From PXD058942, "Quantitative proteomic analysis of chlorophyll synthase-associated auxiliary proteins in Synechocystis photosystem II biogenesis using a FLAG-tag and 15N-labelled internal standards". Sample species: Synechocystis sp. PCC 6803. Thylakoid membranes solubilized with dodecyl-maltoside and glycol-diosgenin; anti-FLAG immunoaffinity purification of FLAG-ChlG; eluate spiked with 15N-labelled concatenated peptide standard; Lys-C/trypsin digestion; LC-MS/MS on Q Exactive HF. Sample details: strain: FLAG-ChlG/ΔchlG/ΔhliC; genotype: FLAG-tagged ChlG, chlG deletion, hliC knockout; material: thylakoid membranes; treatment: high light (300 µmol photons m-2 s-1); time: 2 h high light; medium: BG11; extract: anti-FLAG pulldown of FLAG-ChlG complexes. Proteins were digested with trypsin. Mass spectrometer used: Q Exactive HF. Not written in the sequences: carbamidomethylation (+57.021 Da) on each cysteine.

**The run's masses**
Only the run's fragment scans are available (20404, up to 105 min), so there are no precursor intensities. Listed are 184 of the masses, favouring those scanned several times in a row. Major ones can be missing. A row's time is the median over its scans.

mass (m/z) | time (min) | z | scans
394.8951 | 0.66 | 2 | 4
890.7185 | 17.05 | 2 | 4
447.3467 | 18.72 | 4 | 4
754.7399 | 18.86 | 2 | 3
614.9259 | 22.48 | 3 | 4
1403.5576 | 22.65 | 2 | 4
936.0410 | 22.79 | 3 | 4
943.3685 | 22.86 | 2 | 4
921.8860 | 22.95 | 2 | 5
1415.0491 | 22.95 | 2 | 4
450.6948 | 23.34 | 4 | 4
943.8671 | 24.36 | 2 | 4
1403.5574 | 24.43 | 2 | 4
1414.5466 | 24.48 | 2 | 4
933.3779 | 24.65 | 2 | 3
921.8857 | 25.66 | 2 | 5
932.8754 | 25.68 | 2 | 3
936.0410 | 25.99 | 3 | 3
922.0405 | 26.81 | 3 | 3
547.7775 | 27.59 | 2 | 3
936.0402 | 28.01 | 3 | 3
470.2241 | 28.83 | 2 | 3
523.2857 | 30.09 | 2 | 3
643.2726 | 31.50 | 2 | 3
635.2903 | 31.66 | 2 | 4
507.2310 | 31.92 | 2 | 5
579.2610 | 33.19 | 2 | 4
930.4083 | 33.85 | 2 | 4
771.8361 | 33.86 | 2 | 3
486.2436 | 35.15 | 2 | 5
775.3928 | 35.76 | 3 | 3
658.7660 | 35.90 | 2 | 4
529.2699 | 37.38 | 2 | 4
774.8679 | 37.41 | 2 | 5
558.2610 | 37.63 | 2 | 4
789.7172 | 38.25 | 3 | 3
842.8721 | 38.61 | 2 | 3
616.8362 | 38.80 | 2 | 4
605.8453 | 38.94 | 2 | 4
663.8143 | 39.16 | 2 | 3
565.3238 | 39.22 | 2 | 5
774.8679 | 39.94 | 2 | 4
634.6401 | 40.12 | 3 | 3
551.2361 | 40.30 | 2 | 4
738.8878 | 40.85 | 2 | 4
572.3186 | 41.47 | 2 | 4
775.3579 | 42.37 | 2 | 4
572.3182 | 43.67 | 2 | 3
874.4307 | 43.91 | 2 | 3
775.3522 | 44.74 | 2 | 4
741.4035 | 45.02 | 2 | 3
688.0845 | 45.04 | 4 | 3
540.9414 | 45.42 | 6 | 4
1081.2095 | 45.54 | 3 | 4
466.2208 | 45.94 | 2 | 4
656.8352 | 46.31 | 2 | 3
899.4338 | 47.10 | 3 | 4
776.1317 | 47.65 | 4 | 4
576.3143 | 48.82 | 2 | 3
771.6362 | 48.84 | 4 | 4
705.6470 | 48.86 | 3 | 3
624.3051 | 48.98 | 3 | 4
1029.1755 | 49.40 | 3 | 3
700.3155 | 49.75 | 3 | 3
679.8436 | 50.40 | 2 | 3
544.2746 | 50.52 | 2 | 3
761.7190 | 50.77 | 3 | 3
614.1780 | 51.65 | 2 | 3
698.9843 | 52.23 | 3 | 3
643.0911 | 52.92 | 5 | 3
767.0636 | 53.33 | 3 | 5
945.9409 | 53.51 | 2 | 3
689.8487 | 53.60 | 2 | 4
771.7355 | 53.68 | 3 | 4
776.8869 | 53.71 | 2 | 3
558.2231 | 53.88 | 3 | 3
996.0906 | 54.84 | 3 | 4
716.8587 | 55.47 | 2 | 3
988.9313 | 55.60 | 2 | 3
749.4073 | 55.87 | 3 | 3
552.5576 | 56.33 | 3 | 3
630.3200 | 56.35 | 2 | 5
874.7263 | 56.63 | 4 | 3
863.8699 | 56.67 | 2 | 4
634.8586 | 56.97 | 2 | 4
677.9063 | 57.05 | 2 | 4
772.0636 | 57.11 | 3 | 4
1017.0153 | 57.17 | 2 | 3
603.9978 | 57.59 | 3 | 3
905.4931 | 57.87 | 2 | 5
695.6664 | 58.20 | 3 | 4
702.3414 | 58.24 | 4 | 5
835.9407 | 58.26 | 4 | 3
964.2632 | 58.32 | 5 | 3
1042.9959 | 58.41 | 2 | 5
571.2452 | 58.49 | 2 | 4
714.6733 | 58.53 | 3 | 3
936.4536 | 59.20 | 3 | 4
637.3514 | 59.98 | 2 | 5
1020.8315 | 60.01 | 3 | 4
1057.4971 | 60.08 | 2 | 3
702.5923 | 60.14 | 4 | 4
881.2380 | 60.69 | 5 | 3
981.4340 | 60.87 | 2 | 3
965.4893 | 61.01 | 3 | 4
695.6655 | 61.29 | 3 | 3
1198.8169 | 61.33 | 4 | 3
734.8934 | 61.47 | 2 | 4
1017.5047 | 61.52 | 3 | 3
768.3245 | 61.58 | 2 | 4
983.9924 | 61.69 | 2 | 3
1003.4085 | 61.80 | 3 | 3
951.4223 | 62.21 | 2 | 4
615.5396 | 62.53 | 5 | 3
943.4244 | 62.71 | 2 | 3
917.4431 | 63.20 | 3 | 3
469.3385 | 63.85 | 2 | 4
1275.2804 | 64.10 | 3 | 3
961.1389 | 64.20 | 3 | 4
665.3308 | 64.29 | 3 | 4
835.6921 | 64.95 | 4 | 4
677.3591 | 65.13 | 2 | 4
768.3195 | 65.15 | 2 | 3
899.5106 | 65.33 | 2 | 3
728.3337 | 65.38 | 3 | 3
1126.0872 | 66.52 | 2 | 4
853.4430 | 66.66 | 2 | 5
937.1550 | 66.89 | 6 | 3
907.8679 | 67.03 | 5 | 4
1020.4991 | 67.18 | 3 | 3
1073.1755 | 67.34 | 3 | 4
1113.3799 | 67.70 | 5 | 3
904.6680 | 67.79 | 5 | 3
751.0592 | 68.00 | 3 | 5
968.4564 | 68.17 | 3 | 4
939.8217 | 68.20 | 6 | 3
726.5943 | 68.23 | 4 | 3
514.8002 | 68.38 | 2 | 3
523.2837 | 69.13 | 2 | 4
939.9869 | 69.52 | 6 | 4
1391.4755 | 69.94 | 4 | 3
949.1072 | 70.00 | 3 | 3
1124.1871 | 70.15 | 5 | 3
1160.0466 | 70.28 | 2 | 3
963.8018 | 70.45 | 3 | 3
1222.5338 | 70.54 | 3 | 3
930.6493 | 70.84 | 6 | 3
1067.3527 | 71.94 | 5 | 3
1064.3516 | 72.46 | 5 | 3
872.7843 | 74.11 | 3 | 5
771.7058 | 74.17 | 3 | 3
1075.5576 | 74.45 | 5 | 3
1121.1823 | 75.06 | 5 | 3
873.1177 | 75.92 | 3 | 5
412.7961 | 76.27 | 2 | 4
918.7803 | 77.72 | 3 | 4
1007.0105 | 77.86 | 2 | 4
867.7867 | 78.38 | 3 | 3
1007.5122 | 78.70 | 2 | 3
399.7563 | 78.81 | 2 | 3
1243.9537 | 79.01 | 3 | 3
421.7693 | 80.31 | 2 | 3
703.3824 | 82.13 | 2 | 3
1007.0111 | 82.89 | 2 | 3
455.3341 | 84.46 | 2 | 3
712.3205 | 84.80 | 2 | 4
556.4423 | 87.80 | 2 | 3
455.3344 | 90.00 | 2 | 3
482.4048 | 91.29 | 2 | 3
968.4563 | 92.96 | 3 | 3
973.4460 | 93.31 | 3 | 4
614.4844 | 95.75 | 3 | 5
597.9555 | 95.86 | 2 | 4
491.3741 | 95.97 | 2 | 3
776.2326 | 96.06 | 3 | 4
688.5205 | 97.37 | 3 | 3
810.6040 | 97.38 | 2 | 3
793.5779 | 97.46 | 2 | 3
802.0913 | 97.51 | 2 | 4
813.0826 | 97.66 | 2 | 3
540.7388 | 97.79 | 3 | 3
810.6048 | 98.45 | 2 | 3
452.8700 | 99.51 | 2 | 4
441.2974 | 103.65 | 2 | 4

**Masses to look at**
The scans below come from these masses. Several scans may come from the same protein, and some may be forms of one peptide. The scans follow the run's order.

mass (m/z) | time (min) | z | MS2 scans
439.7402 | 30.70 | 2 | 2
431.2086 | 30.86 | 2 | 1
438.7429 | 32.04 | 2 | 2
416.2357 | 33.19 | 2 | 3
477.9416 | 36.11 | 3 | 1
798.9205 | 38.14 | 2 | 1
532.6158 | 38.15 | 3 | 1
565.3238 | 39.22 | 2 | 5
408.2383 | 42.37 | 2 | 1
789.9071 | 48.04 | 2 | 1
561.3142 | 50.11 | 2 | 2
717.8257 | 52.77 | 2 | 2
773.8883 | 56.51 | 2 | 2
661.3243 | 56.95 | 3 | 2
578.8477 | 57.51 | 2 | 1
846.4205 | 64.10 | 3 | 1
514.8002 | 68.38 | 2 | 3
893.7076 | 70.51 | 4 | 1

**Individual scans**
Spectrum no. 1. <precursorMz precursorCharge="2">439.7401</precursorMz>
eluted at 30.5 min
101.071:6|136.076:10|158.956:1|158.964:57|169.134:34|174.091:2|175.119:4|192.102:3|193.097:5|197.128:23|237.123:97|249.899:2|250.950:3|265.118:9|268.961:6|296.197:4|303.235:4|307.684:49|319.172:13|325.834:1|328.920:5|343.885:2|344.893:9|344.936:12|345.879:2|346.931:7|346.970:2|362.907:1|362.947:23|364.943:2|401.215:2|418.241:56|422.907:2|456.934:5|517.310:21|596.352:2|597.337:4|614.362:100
Marked peaks:
136.076 imm Y
169.134 int. PV-CO
175.119 y1
197.128 int. PV
237.123 a2
265.118 b2
296.197 int. PVV
307.684 y6 2+
319.172 y3
401.215 y4-NH3
418.241 y4
517.310 y5
596.352 y6-H2O
597.337 y6-NH3
614.362 y6
Top candidate: TYPVVGSR
Reliability: 0.99

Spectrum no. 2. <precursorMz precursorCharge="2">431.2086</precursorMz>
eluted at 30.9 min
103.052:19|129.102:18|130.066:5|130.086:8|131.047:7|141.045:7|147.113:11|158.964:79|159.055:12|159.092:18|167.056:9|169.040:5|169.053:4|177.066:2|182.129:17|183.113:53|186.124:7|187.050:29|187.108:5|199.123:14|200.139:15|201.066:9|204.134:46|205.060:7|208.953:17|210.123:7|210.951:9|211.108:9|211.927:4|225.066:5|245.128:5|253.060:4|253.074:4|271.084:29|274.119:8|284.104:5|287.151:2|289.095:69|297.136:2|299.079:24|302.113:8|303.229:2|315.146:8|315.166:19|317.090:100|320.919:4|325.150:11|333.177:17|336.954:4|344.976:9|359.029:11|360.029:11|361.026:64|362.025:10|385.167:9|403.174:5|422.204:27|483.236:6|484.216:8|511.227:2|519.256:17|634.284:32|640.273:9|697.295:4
Marked peaks:
129.102 y1-H2O
130.086 y1-NH3
147.113 y1
159.092 imm W
186.124 y2-H2O
187.108 y2-NH3
200.139 a2
204.134 y2
210.123 b2-H2O
211.108 b2-NH3
315.166 a3
325.150 b3-H2O
333.177 y3
422.204 prec-H2O 2+
511.227 b4-H2O
519.256 y4
634.284 y5
640.273 b5-H2O
697.295 b6-H2O
Top candidate: QVDWEGK
Reliability: 0.99

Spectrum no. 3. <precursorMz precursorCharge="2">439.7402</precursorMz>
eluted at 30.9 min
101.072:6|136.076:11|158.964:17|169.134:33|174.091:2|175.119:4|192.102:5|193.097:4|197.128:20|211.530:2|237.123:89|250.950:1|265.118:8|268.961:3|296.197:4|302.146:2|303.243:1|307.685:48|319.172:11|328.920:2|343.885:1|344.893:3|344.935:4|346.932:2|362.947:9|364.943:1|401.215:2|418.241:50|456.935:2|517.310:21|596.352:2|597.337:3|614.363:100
Same precursor as scan 1 and at about the same time. Shared peaks include that scan's b2, y1, y3, y4, y5, y6 and y6 2+.
Marked peaks:
136.076 imm Y
169.134 int. PV-CO
175.119 y1
197.128 int. PV
237.123 a2
265.118 b2
296.197 int. PVV
302.146 y3-NH3
307.685 y6 2+
319.172 y3
401.215 y4-NH3
418.241 y4
517.310 y5
596.352 y6-H2O
597.337 y6-NH3
614.363 y6
Top candidate: TYPVVGSR
Reliability: 0.99

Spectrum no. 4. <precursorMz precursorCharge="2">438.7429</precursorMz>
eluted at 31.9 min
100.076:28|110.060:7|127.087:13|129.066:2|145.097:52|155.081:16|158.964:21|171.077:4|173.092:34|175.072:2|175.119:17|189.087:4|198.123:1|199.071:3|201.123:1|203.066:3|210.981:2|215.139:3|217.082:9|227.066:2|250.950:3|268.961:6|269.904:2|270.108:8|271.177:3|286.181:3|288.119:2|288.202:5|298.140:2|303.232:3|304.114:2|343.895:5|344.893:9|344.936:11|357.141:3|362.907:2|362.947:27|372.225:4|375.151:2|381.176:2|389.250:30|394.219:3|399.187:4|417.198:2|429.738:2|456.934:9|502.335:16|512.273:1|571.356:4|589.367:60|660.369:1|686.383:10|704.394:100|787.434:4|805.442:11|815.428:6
Marked peaks:
145.097 a2
155.081 b2-H2O
173.092 b2
175.072 int. DS-CO
175.119 y1
189.087 int. TD-CO
199.071 int. TD-H2O
201.123 int. SL
203.066 int. DS
215.139 int. LT
217.082 int. TD
270.108 b3-H2O
271.177 y2-NH3
286.181 y5-H2O 2+
288.119 b3
288.202 y2
304.114 int. TDS
357.141 b4-H2O
372.225 y3-NH3
375.151 b4
389.250 y3
394.219 y7-H2O 2+
417.198 int. TDSL
429.738 prec-H2O 2+
502.335 y4
571.356 y5-H2O
589.367 y5
686.383 y6-H2O
704.394 y6
787.434 y7-H2O
805.442 y7
Top candidate: ATDSLTIR
Reliability: 0.99

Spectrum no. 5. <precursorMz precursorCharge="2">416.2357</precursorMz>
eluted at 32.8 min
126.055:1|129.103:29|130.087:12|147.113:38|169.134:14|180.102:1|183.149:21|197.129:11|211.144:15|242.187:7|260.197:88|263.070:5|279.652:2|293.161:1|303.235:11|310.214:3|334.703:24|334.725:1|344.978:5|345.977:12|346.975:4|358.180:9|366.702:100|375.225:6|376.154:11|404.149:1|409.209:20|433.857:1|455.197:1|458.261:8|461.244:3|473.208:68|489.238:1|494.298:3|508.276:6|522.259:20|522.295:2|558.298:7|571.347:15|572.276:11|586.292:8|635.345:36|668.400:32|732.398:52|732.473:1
Marked peaks:
129.103 y1-H2O
130.087 y1-NH3
147.113 y1
169.134 a2
183.149 int. PL-CO
197.129 b2
211.144 int. PL
242.187 y2-H2O
260.197 y2
263.070 int. M[+15.9949]D
310.214 b3
334.703 y6-CH4SO 2+
358.180 int. PLM[+15.9949]
366.702 y6 2+
375.225 y3
376.154 int. LM[+15.9949]D
458.261 y4-CH4SO
473.208 int. PLM[+15.9949]D
489.238 int. LM[+15.9949]DI
508.276 b5-CH4SO
522.259 y4
571.347 y5-CH4SO
572.276 b5
586.292 int. PLM[+15.9949]DI
635.345 y5
668.400 y6-CH4SO
732.398 y6
Top candidate: VPLM[+15.9949]DIK
Reliability: 0.99

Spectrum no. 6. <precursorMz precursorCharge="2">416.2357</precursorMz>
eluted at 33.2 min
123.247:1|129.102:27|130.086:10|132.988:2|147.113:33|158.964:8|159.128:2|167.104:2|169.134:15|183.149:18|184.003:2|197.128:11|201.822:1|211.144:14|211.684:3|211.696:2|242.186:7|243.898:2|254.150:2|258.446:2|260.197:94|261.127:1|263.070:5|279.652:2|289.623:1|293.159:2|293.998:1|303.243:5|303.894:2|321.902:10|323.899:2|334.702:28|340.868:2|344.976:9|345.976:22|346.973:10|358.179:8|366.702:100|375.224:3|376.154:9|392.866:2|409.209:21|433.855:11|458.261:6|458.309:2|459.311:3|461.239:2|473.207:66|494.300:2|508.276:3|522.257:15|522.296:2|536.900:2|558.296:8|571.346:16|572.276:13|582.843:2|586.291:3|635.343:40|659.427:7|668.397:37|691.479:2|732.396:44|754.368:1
The same precursor as scan 5 and at about the same time. Recurring here: scan 5's b5, y1, y2, y3, y4, y5, y6 and y6 2+.
Marked peaks:
129.102 y1-H2O
130.086 y1-NH3
147.113 y1
169.134 a2
183.149 int. PL-CO
197.128 b2
211.144 int. PL
242.186 y2-H2O
260.197 y2
261.127 int. LM[+15.9949]
263.070 int. M[+15.9949]D
334.702 y6-CH4SO 2+
358.179 int. PLM[+15.9949]
366.702 y6 2+
375.224 y3
376.154 int. LM[+15.9949]D
458.261 y4-CH4SO
473.207 int. PLM[+15.9949]D
508.276 b5-CH4SO
522.257 y4
571.346 y5-CH4SO
572.276 b5
586.291 int. PLM[+15.9949]DI
635.343 y5
668.397 y6-CH4SO
732.396 y6
Top candidate: VPLM[+15.9949]DIK
Reliability: 0.99

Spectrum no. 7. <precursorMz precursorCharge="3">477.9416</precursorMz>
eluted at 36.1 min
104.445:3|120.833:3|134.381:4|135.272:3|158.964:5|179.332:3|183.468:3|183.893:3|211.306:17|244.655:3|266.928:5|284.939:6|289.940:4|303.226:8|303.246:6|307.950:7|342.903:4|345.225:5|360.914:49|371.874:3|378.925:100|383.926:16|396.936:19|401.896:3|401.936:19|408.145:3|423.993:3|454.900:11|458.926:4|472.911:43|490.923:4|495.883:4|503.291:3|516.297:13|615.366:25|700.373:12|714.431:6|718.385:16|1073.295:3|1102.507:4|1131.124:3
Marked peaks:
345.225 y3
503.291 y5
516.297 b4
615.366 b5
700.373 y8-H2O
714.431 b6
718.385 y8
Top candidate: M[+15.9949]RVLVVGGTGTLGR
Reliability: 0.90

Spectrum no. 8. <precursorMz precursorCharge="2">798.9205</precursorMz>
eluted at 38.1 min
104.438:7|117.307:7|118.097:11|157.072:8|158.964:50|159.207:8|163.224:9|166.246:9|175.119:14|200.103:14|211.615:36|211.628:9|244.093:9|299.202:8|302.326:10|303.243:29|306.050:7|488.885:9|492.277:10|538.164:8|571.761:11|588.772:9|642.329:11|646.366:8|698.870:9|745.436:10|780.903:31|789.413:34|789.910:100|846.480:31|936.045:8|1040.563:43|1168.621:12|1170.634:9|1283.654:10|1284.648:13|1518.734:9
Marked peaks:
175.119 y1
200.103 b2
244.093 int. DQ
492.277 y8 2+
642.329 y11 2+
646.366 y5
698.870 y12 2+
745.436 y6
789.413 prec-H2O 2+
789.910 prec-NH3 2+
846.480 y7
1040.563 y9
1168.621 y10
1283.654 y11
1284.648 y11 13C
Top candidate: QAIDQGHTVVCLVR with an M+1 precursor
Reliability: 0.99

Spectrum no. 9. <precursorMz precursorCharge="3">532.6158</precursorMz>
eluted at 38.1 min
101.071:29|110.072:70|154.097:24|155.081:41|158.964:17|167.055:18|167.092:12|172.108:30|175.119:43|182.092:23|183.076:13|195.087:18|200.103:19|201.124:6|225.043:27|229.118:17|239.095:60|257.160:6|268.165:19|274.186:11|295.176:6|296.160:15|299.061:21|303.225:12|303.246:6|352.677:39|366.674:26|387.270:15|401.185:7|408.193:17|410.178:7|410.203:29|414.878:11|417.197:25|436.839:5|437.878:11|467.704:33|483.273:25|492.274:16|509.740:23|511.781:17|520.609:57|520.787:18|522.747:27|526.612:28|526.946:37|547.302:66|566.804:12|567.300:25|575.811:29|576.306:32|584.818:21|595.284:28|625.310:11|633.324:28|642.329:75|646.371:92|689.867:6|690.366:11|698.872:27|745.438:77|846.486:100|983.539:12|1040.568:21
Marked peaks:
101.071 a1
110.072 imm H
167.092 int. GH-CO
172.108 a2
175.119 y1
182.092 b2-H2O
183.076 b2-NH3
195.087 int. GH
200.103 b2
201.124 int. TV
229.118 int. ID
257.160 y2-NH3
274.186 y2
295.176 b3-H2O
296.160 b3-NH3
366.674 b7-H2O 2+
387.270 y3
410.203 b4-H2O
417.197 b8-H2O 2+
483.273 y8-H2O 2+
492.274 y8 2+
511.781 y9-H2O 2+
520.787 y9 2+
526.612 prec-H2O 3+
526.946 prec-H2O 3+ 13C
547.302 y4
575.811 y10-H2O 2+
576.306 y10-NH3 2+
584.818 y10 2+
595.284 b6-H2O
633.324 y11-H2O 2+
642.329 y11 2+
646.371 y5
689.867 y12-H2O 2+
698.872 y12 2+
745.438 y6
846.486 y7
983.539 y8
1040.568 y9
Top candidate: QAIDQGHTVVCLVR
Reliability: 0.99

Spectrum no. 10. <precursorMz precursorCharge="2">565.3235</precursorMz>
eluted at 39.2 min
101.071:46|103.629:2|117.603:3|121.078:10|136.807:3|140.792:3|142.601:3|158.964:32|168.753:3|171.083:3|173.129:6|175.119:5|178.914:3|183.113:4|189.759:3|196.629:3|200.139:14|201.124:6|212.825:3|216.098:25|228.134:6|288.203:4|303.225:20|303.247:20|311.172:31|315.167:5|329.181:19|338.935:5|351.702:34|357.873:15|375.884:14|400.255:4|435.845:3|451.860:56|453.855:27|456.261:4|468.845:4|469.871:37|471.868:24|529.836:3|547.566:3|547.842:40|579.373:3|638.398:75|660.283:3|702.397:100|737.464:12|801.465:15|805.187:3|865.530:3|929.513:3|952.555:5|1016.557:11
Marked peaks:
101.071 imm Q
173.129 a2
175.119 y1
183.113 b2-H2O
201.124 b2
288.203 y2
311.172 b3-H2O
315.167 int. SQV
329.181 b3
351.702 y6 2+
638.398 y6-CH4SO
702.397 y6
737.464 y7-CH4SO
801.465 y7
865.530 y8-CH4SO
952.555 y9-CH4SO
1016.557 y9
Top candidate: ISQVPM[+15.9949]AVLR
Reliability: 0.99

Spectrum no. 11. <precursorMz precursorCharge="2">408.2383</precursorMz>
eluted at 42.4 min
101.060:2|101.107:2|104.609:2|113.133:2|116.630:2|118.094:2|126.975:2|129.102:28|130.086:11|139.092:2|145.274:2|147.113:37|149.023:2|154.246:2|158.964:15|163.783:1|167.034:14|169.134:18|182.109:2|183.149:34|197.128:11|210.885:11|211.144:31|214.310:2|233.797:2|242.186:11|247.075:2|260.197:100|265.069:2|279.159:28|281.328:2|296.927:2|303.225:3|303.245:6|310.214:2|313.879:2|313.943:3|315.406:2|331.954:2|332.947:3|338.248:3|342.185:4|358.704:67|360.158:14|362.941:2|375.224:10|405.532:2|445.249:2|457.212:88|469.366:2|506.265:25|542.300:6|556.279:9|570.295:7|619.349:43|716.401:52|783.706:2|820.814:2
Relative to scan 5, this peptide measures about 15.99 Da lighter. Shared peaks include scan 5's b2, b3, y1, y2 and y3. Shifted by that mass, divided by the ion's charge: scan 5's b5 to 556.279, y4 to 506.265, y5 to 619.349, y6 to 716.401, y6 2+ to 358.704.
Marked peaks:
101.107 imm K
129.102 y1-H2O
130.086 y1-NH3
147.113 y1
169.134 a2
183.149 int. PL-CO
197.128 b2
211.144 int. PL
242.186 y2-H2O
247.075 int. MD
260.197 y2
310.214 b3
342.185 int. PLM
358.704 y6 2+
360.158 int. LMD
375.224 y3
457.212 int. PLMD
506.265 y4
556.279 b5
570.295 int. PLMDI
619.349 y5
716.401 y6
Top candidate: VPLMDIK
Reliability: 0.99

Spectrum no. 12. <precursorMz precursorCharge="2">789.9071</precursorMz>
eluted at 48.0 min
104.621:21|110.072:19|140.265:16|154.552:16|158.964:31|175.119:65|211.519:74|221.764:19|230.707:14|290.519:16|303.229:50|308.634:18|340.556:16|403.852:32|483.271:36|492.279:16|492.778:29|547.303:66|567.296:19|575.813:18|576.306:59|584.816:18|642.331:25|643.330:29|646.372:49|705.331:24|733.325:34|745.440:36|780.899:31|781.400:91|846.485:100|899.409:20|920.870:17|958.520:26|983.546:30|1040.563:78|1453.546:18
Against scan 9, this peptide measures about 17.03 Da lighter. Shared peaks include scan 9's y5, y6, y7, y8, y8 2+, y9, y10 2+ and y11 2+.
Marked peaks:
110.072 imm H
175.119 y1
483.271 y8-H2O 2+
492.279 y8 2+
547.303 y4
575.813 y10-H2O 2+
576.306 y10-NH3 2+
584.816 y10 2+
642.331 y11 2+
646.372 y5
705.331 a7
733.325 b7
745.440 y6
780.899 prec-H2O 2+
781.400 prec-NH3 2+
846.485 y7
983.546 y8
1040.563 y9
Top candidate: [-17.0265]-QAIDQGHTVVCLVR
Reliability: 0.99

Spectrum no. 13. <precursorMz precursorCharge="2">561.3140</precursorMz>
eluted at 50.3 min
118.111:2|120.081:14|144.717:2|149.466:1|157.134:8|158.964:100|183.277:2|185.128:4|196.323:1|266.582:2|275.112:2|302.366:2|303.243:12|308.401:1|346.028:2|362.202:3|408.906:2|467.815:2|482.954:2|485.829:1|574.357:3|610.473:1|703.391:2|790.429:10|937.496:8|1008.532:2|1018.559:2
Marked peaks:
120.081 imm F
157.134 a2
185.128 b2
362.202 y4
574.357 y6
703.391 y7
790.429 y8
937.496 y9
1008.532 y10
Top candidate: LAFSEVLASGK
Reliability: 0.99

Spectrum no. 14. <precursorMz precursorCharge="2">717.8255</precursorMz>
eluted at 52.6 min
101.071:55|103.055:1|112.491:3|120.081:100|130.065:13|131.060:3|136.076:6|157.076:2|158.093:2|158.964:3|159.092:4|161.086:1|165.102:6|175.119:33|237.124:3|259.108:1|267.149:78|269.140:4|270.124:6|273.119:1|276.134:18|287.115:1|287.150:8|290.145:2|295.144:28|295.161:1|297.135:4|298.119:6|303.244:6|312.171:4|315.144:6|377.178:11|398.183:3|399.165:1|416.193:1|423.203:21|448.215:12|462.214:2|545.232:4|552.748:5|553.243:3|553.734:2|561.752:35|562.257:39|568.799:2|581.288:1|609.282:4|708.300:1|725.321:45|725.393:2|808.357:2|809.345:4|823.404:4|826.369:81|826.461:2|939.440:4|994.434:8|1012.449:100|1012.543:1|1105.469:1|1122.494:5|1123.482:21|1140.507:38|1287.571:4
Marked peaks:
101.071 imm Q
120.081 imm F
136.076 imm Y
158.093 y1-NH3
159.092 imm W
175.119 y1
267.149 a2
273.119 y2-NH3
276.134 int. FQ
287.150 int. QW-CO
290.145 y2
295.144 b2
315.144 int. QW
377.178 y3
398.183 int. QWT-H2O
416.193 int. QWT
423.203 b3
448.215 y4
462.214 int. FQW
545.232 y5-NH3
561.752 y9-H2O 2+
562.257 y5
581.288 a4
609.282 b4
708.300 y6-NH3
725.321 y6
808.357 y7-H2O
809.345 y7-NH3
826.369 y7
994.434 y8-H2O
1012.449 y8
1122.494 y9-H2O
1123.482 y9-NH3
1140.507 y9
1287.571 y10
Top candidate: FFQWTYNASDR
Reliability: 0.99

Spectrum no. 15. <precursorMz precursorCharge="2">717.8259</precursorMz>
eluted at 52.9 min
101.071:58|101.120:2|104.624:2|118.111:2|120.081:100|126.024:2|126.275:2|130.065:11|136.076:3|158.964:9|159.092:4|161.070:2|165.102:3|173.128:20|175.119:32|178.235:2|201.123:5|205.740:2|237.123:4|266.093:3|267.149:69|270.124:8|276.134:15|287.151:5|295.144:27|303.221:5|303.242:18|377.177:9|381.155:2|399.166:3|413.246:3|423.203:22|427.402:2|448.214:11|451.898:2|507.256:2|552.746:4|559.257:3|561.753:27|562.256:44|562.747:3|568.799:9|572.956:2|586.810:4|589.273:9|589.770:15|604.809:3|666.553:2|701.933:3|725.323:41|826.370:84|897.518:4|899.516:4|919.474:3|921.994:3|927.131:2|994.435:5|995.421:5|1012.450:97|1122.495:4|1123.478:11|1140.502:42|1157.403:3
The same precursor as scan 14 and at about the same time. The peaks in common include that scan's y1, y3, y4, y5, y6, y7, y8 and y9.
Marked peaks:
101.071 imm Q
120.081 imm F
136.076 imm Y
159.092 imm W
175.119 y1
267.149 a2
276.134 int. FQ
295.144 b2
377.177 y3
423.203 b3
448.214 y4
561.753 y9-H2O 2+
562.256 y5
725.323 y6
826.370 y7
994.435 y8-H2O
995.421 y8-NH3
1012.450 y8
1122.495 y9-H2O
1123.478 y9-NH3
1140.502 y9
Top candidate: FFQWTYNASDR
Reliability: 0.99

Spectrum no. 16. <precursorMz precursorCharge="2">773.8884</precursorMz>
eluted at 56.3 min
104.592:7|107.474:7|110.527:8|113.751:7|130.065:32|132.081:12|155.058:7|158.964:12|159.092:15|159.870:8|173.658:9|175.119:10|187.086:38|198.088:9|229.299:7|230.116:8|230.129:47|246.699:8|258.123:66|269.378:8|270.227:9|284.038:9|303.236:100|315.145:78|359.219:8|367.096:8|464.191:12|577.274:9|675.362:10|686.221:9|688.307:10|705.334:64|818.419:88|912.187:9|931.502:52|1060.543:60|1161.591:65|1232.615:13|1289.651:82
Marked peaks:
159.092 imm W
175.119 y1
230.129 a2
258.123 b2
315.145 b3
464.191 y3
577.274 y4
688.307 y5-NH3
705.334 y5
818.419 y6
931.502 y7
1060.543 y8
1161.591 y9
1289.651 y11
Top candidate: AWGATEIIQLCER
Reliability: 0.99

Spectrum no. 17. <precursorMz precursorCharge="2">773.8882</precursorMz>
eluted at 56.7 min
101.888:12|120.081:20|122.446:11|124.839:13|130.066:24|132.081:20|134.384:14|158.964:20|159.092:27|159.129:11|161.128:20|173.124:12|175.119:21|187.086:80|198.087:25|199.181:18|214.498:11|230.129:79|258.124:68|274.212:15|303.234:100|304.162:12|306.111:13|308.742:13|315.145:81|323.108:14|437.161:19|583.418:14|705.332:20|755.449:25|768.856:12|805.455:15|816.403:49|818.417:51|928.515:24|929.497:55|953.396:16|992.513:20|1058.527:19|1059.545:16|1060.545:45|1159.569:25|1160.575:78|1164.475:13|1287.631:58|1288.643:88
Same precursor as scan 16 and at about the same time. Shared peaks include that scan's b2, b3, y1, y5, y6 and y8.
Marked peaks:
159.092 imm W
175.119 y1
230.129 a2
258.124 b2
304.162 y2
315.145 b3
705.332 y5
818.417 y6
1060.545 y8
Top candidate: AWGATEIIQLCER
Reliability: 0.99

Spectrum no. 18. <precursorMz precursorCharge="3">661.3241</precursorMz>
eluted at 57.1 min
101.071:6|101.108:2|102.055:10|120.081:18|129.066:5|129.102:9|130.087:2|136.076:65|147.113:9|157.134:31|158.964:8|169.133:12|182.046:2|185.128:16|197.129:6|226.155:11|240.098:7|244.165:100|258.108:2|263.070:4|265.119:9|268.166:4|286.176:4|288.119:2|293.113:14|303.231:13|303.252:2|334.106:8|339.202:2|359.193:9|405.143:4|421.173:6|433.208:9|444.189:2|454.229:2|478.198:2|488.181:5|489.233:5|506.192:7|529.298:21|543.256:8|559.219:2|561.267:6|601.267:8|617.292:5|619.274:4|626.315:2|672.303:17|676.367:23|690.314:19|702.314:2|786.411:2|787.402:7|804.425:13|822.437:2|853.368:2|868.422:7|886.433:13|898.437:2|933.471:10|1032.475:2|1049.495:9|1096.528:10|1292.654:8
Marked peaks:
101.071 imm Q
101.108 imm K
102.055 imm E
120.081 imm F
129.102 y1-H2O
130.087 y1-NH3
136.076 imm Y
147.113 y1
157.134 a2
169.133 int. PV-CO
185.128 b2
197.129 int. PV
226.155 y2-H2O
240.098 int. EQ-H2O
244.165 y2
258.108 int. EQ
263.070 int. DM[+15.9949]
265.119 int. YE-CO
268.166 b3-H2O
286.176 b3
288.119 int. TAD
293.113 int. YE
334.106 int. ADM[+15.9949]
339.202 b4-H2O
359.193 y3
405.143 int. ADM[+15.9949]A
421.173 int. YEQ
433.208 int. FGLD
454.229 b5-H2O
489.233 int. PVYE
529.298 y5
601.267 b6-H2O
617.292 int. PVYEQ
619.274 b6
626.315 b7-CH4SO
672.303 b7-H2O
676.367 y6
690.314 b7
786.411 y7-H2O
787.402 y7-NH3
804.425 y7
822.437 b9-CH4SO
868.422 b9-H2O
886.433 b9
933.471 y8
1049.495 b10
1096.528 y9
1292.654 y11
Top candidate: ALTADM[+15.9949]APVYEQFGLDPK
Reliability: 0.99

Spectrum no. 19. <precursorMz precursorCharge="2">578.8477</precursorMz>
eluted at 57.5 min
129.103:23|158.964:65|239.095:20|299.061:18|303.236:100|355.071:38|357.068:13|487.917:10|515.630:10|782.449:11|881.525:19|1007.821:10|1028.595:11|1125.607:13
Marked peaks:
782.449 y6
881.525 y7
1028.595 y8
Top candidate: KFVFFSILR
Reliability: 0.90

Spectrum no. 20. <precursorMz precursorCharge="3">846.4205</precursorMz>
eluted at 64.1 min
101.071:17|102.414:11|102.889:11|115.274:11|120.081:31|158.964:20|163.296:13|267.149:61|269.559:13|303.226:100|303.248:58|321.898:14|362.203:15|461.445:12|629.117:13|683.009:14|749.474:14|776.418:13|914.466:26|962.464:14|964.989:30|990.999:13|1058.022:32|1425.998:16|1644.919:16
Marked peaks:
101.071 imm Q
120.081 imm F
267.149 a2
362.203 y4
914.466 y17 2+
964.989 y18 2+
1058.022 y19 2+
Top candidate: FFQWTYNASDRLAFSEVLASGK
Reliability: 0.60

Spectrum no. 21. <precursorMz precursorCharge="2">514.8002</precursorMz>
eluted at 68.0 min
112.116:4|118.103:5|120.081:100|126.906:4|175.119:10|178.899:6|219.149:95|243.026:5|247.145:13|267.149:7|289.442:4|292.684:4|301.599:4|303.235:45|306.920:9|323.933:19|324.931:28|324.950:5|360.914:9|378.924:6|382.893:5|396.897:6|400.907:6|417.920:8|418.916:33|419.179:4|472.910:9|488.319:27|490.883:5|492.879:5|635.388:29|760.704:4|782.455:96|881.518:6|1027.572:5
Marked peaks:
120.081 imm F
175.119 y1
219.149 a2
247.145 b2
488.319 y4
635.388 y5
782.455 y6
881.518 y7
Top candidate: FVFFSILR
Reliability: 0.99

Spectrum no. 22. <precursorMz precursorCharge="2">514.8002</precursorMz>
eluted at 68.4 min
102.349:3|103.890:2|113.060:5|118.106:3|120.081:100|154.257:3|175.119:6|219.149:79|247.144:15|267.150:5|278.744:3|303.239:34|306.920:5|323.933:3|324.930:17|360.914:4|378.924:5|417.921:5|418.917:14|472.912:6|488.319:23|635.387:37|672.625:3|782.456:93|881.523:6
The same precursor as scan 21 and at about the same time. Shared peaks include scan 21's b2, y1, y4, y5, y6 and y7.
Marked peaks:
120.081 imm F
175.119 y1
219.149 a2
247.144 b2
488.319 y4
635.387 y5
782.456 y6
881.523 y7
Top candidate: FVFFSILR
Reliability: 0.99

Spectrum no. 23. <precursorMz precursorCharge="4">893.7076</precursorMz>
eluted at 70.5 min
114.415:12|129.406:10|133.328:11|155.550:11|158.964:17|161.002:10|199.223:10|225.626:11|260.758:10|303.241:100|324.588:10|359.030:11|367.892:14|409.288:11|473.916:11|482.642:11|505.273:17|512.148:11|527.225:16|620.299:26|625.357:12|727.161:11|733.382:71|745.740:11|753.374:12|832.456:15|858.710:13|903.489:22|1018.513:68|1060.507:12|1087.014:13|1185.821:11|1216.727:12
Marked peaks:
505.273 y5
527.225 b5-H2O
620.299 y6
733.382 y7
832.456 y8
903.489 y9
1018.513 y10
Top candidate: EWGATIVGGNICKPETLSPALENIDAVIDASTAR with an M+3 precursor
Reliability: 0.60

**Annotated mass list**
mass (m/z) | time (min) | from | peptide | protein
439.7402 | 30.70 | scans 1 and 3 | TYPVVGSR | ycf39
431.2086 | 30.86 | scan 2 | QVDWEGK | ycf39
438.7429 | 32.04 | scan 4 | ATDSLTIR | ycf39
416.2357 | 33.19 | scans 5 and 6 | VPLM[+15.9949]DIK | ycf39
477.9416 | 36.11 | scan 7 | M[+15.9949]RVLVVGGTGTLGR | ycf39
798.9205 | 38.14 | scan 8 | QAIDQGHTVVCLVR with an M+1 precursor | ycf39
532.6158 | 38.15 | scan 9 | QAIDQGHTVVCLVR | ycf39
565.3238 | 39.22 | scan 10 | ISQVPM[+15.9949]AVLR | ycf39
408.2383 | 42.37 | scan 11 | VPLMDIK | ycf39
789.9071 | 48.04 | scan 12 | [-17.0265]-QAIDQGHTVVCLVR | ycf39
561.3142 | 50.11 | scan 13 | LAFSEVLASGK | ycf39
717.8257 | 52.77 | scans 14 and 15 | FFQWTYNASDR | ycf39
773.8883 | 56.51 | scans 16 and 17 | AWGATEIIQLCER | ycf39
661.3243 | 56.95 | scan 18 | ALTADM[+15.9949]APVYEQFGLDPK | ycf39
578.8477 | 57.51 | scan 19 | KFVFFSILR | ycf39
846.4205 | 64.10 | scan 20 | FFQWTYNASDRLAFSEVLASGK (uncertain) | ycf39, if the peptide is right
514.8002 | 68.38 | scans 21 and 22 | FVFFSILR | ycf39
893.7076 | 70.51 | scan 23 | EWGATIVGGNICKPETLSPALENIDAVIDASTAR with an M+3 precursor (uncertain) | ycf39, if the peptide is right

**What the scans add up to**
- Scans 1, 2, 3, 4, 5, 6, 7, 8, 9, 10, 11, 12, 13, 14, 15, 16, 17, 18, 19, 21 and 22: 13 peptides of Photosystem II assembly factor Ycf39 (ycf39, P74429). These scans cover residues 1-14, 19-32, 76-90, 104-112, 119-125, 199-219, 227-236 and 244-283 of its 326 residues. Scans 20 and 23 may belong here too.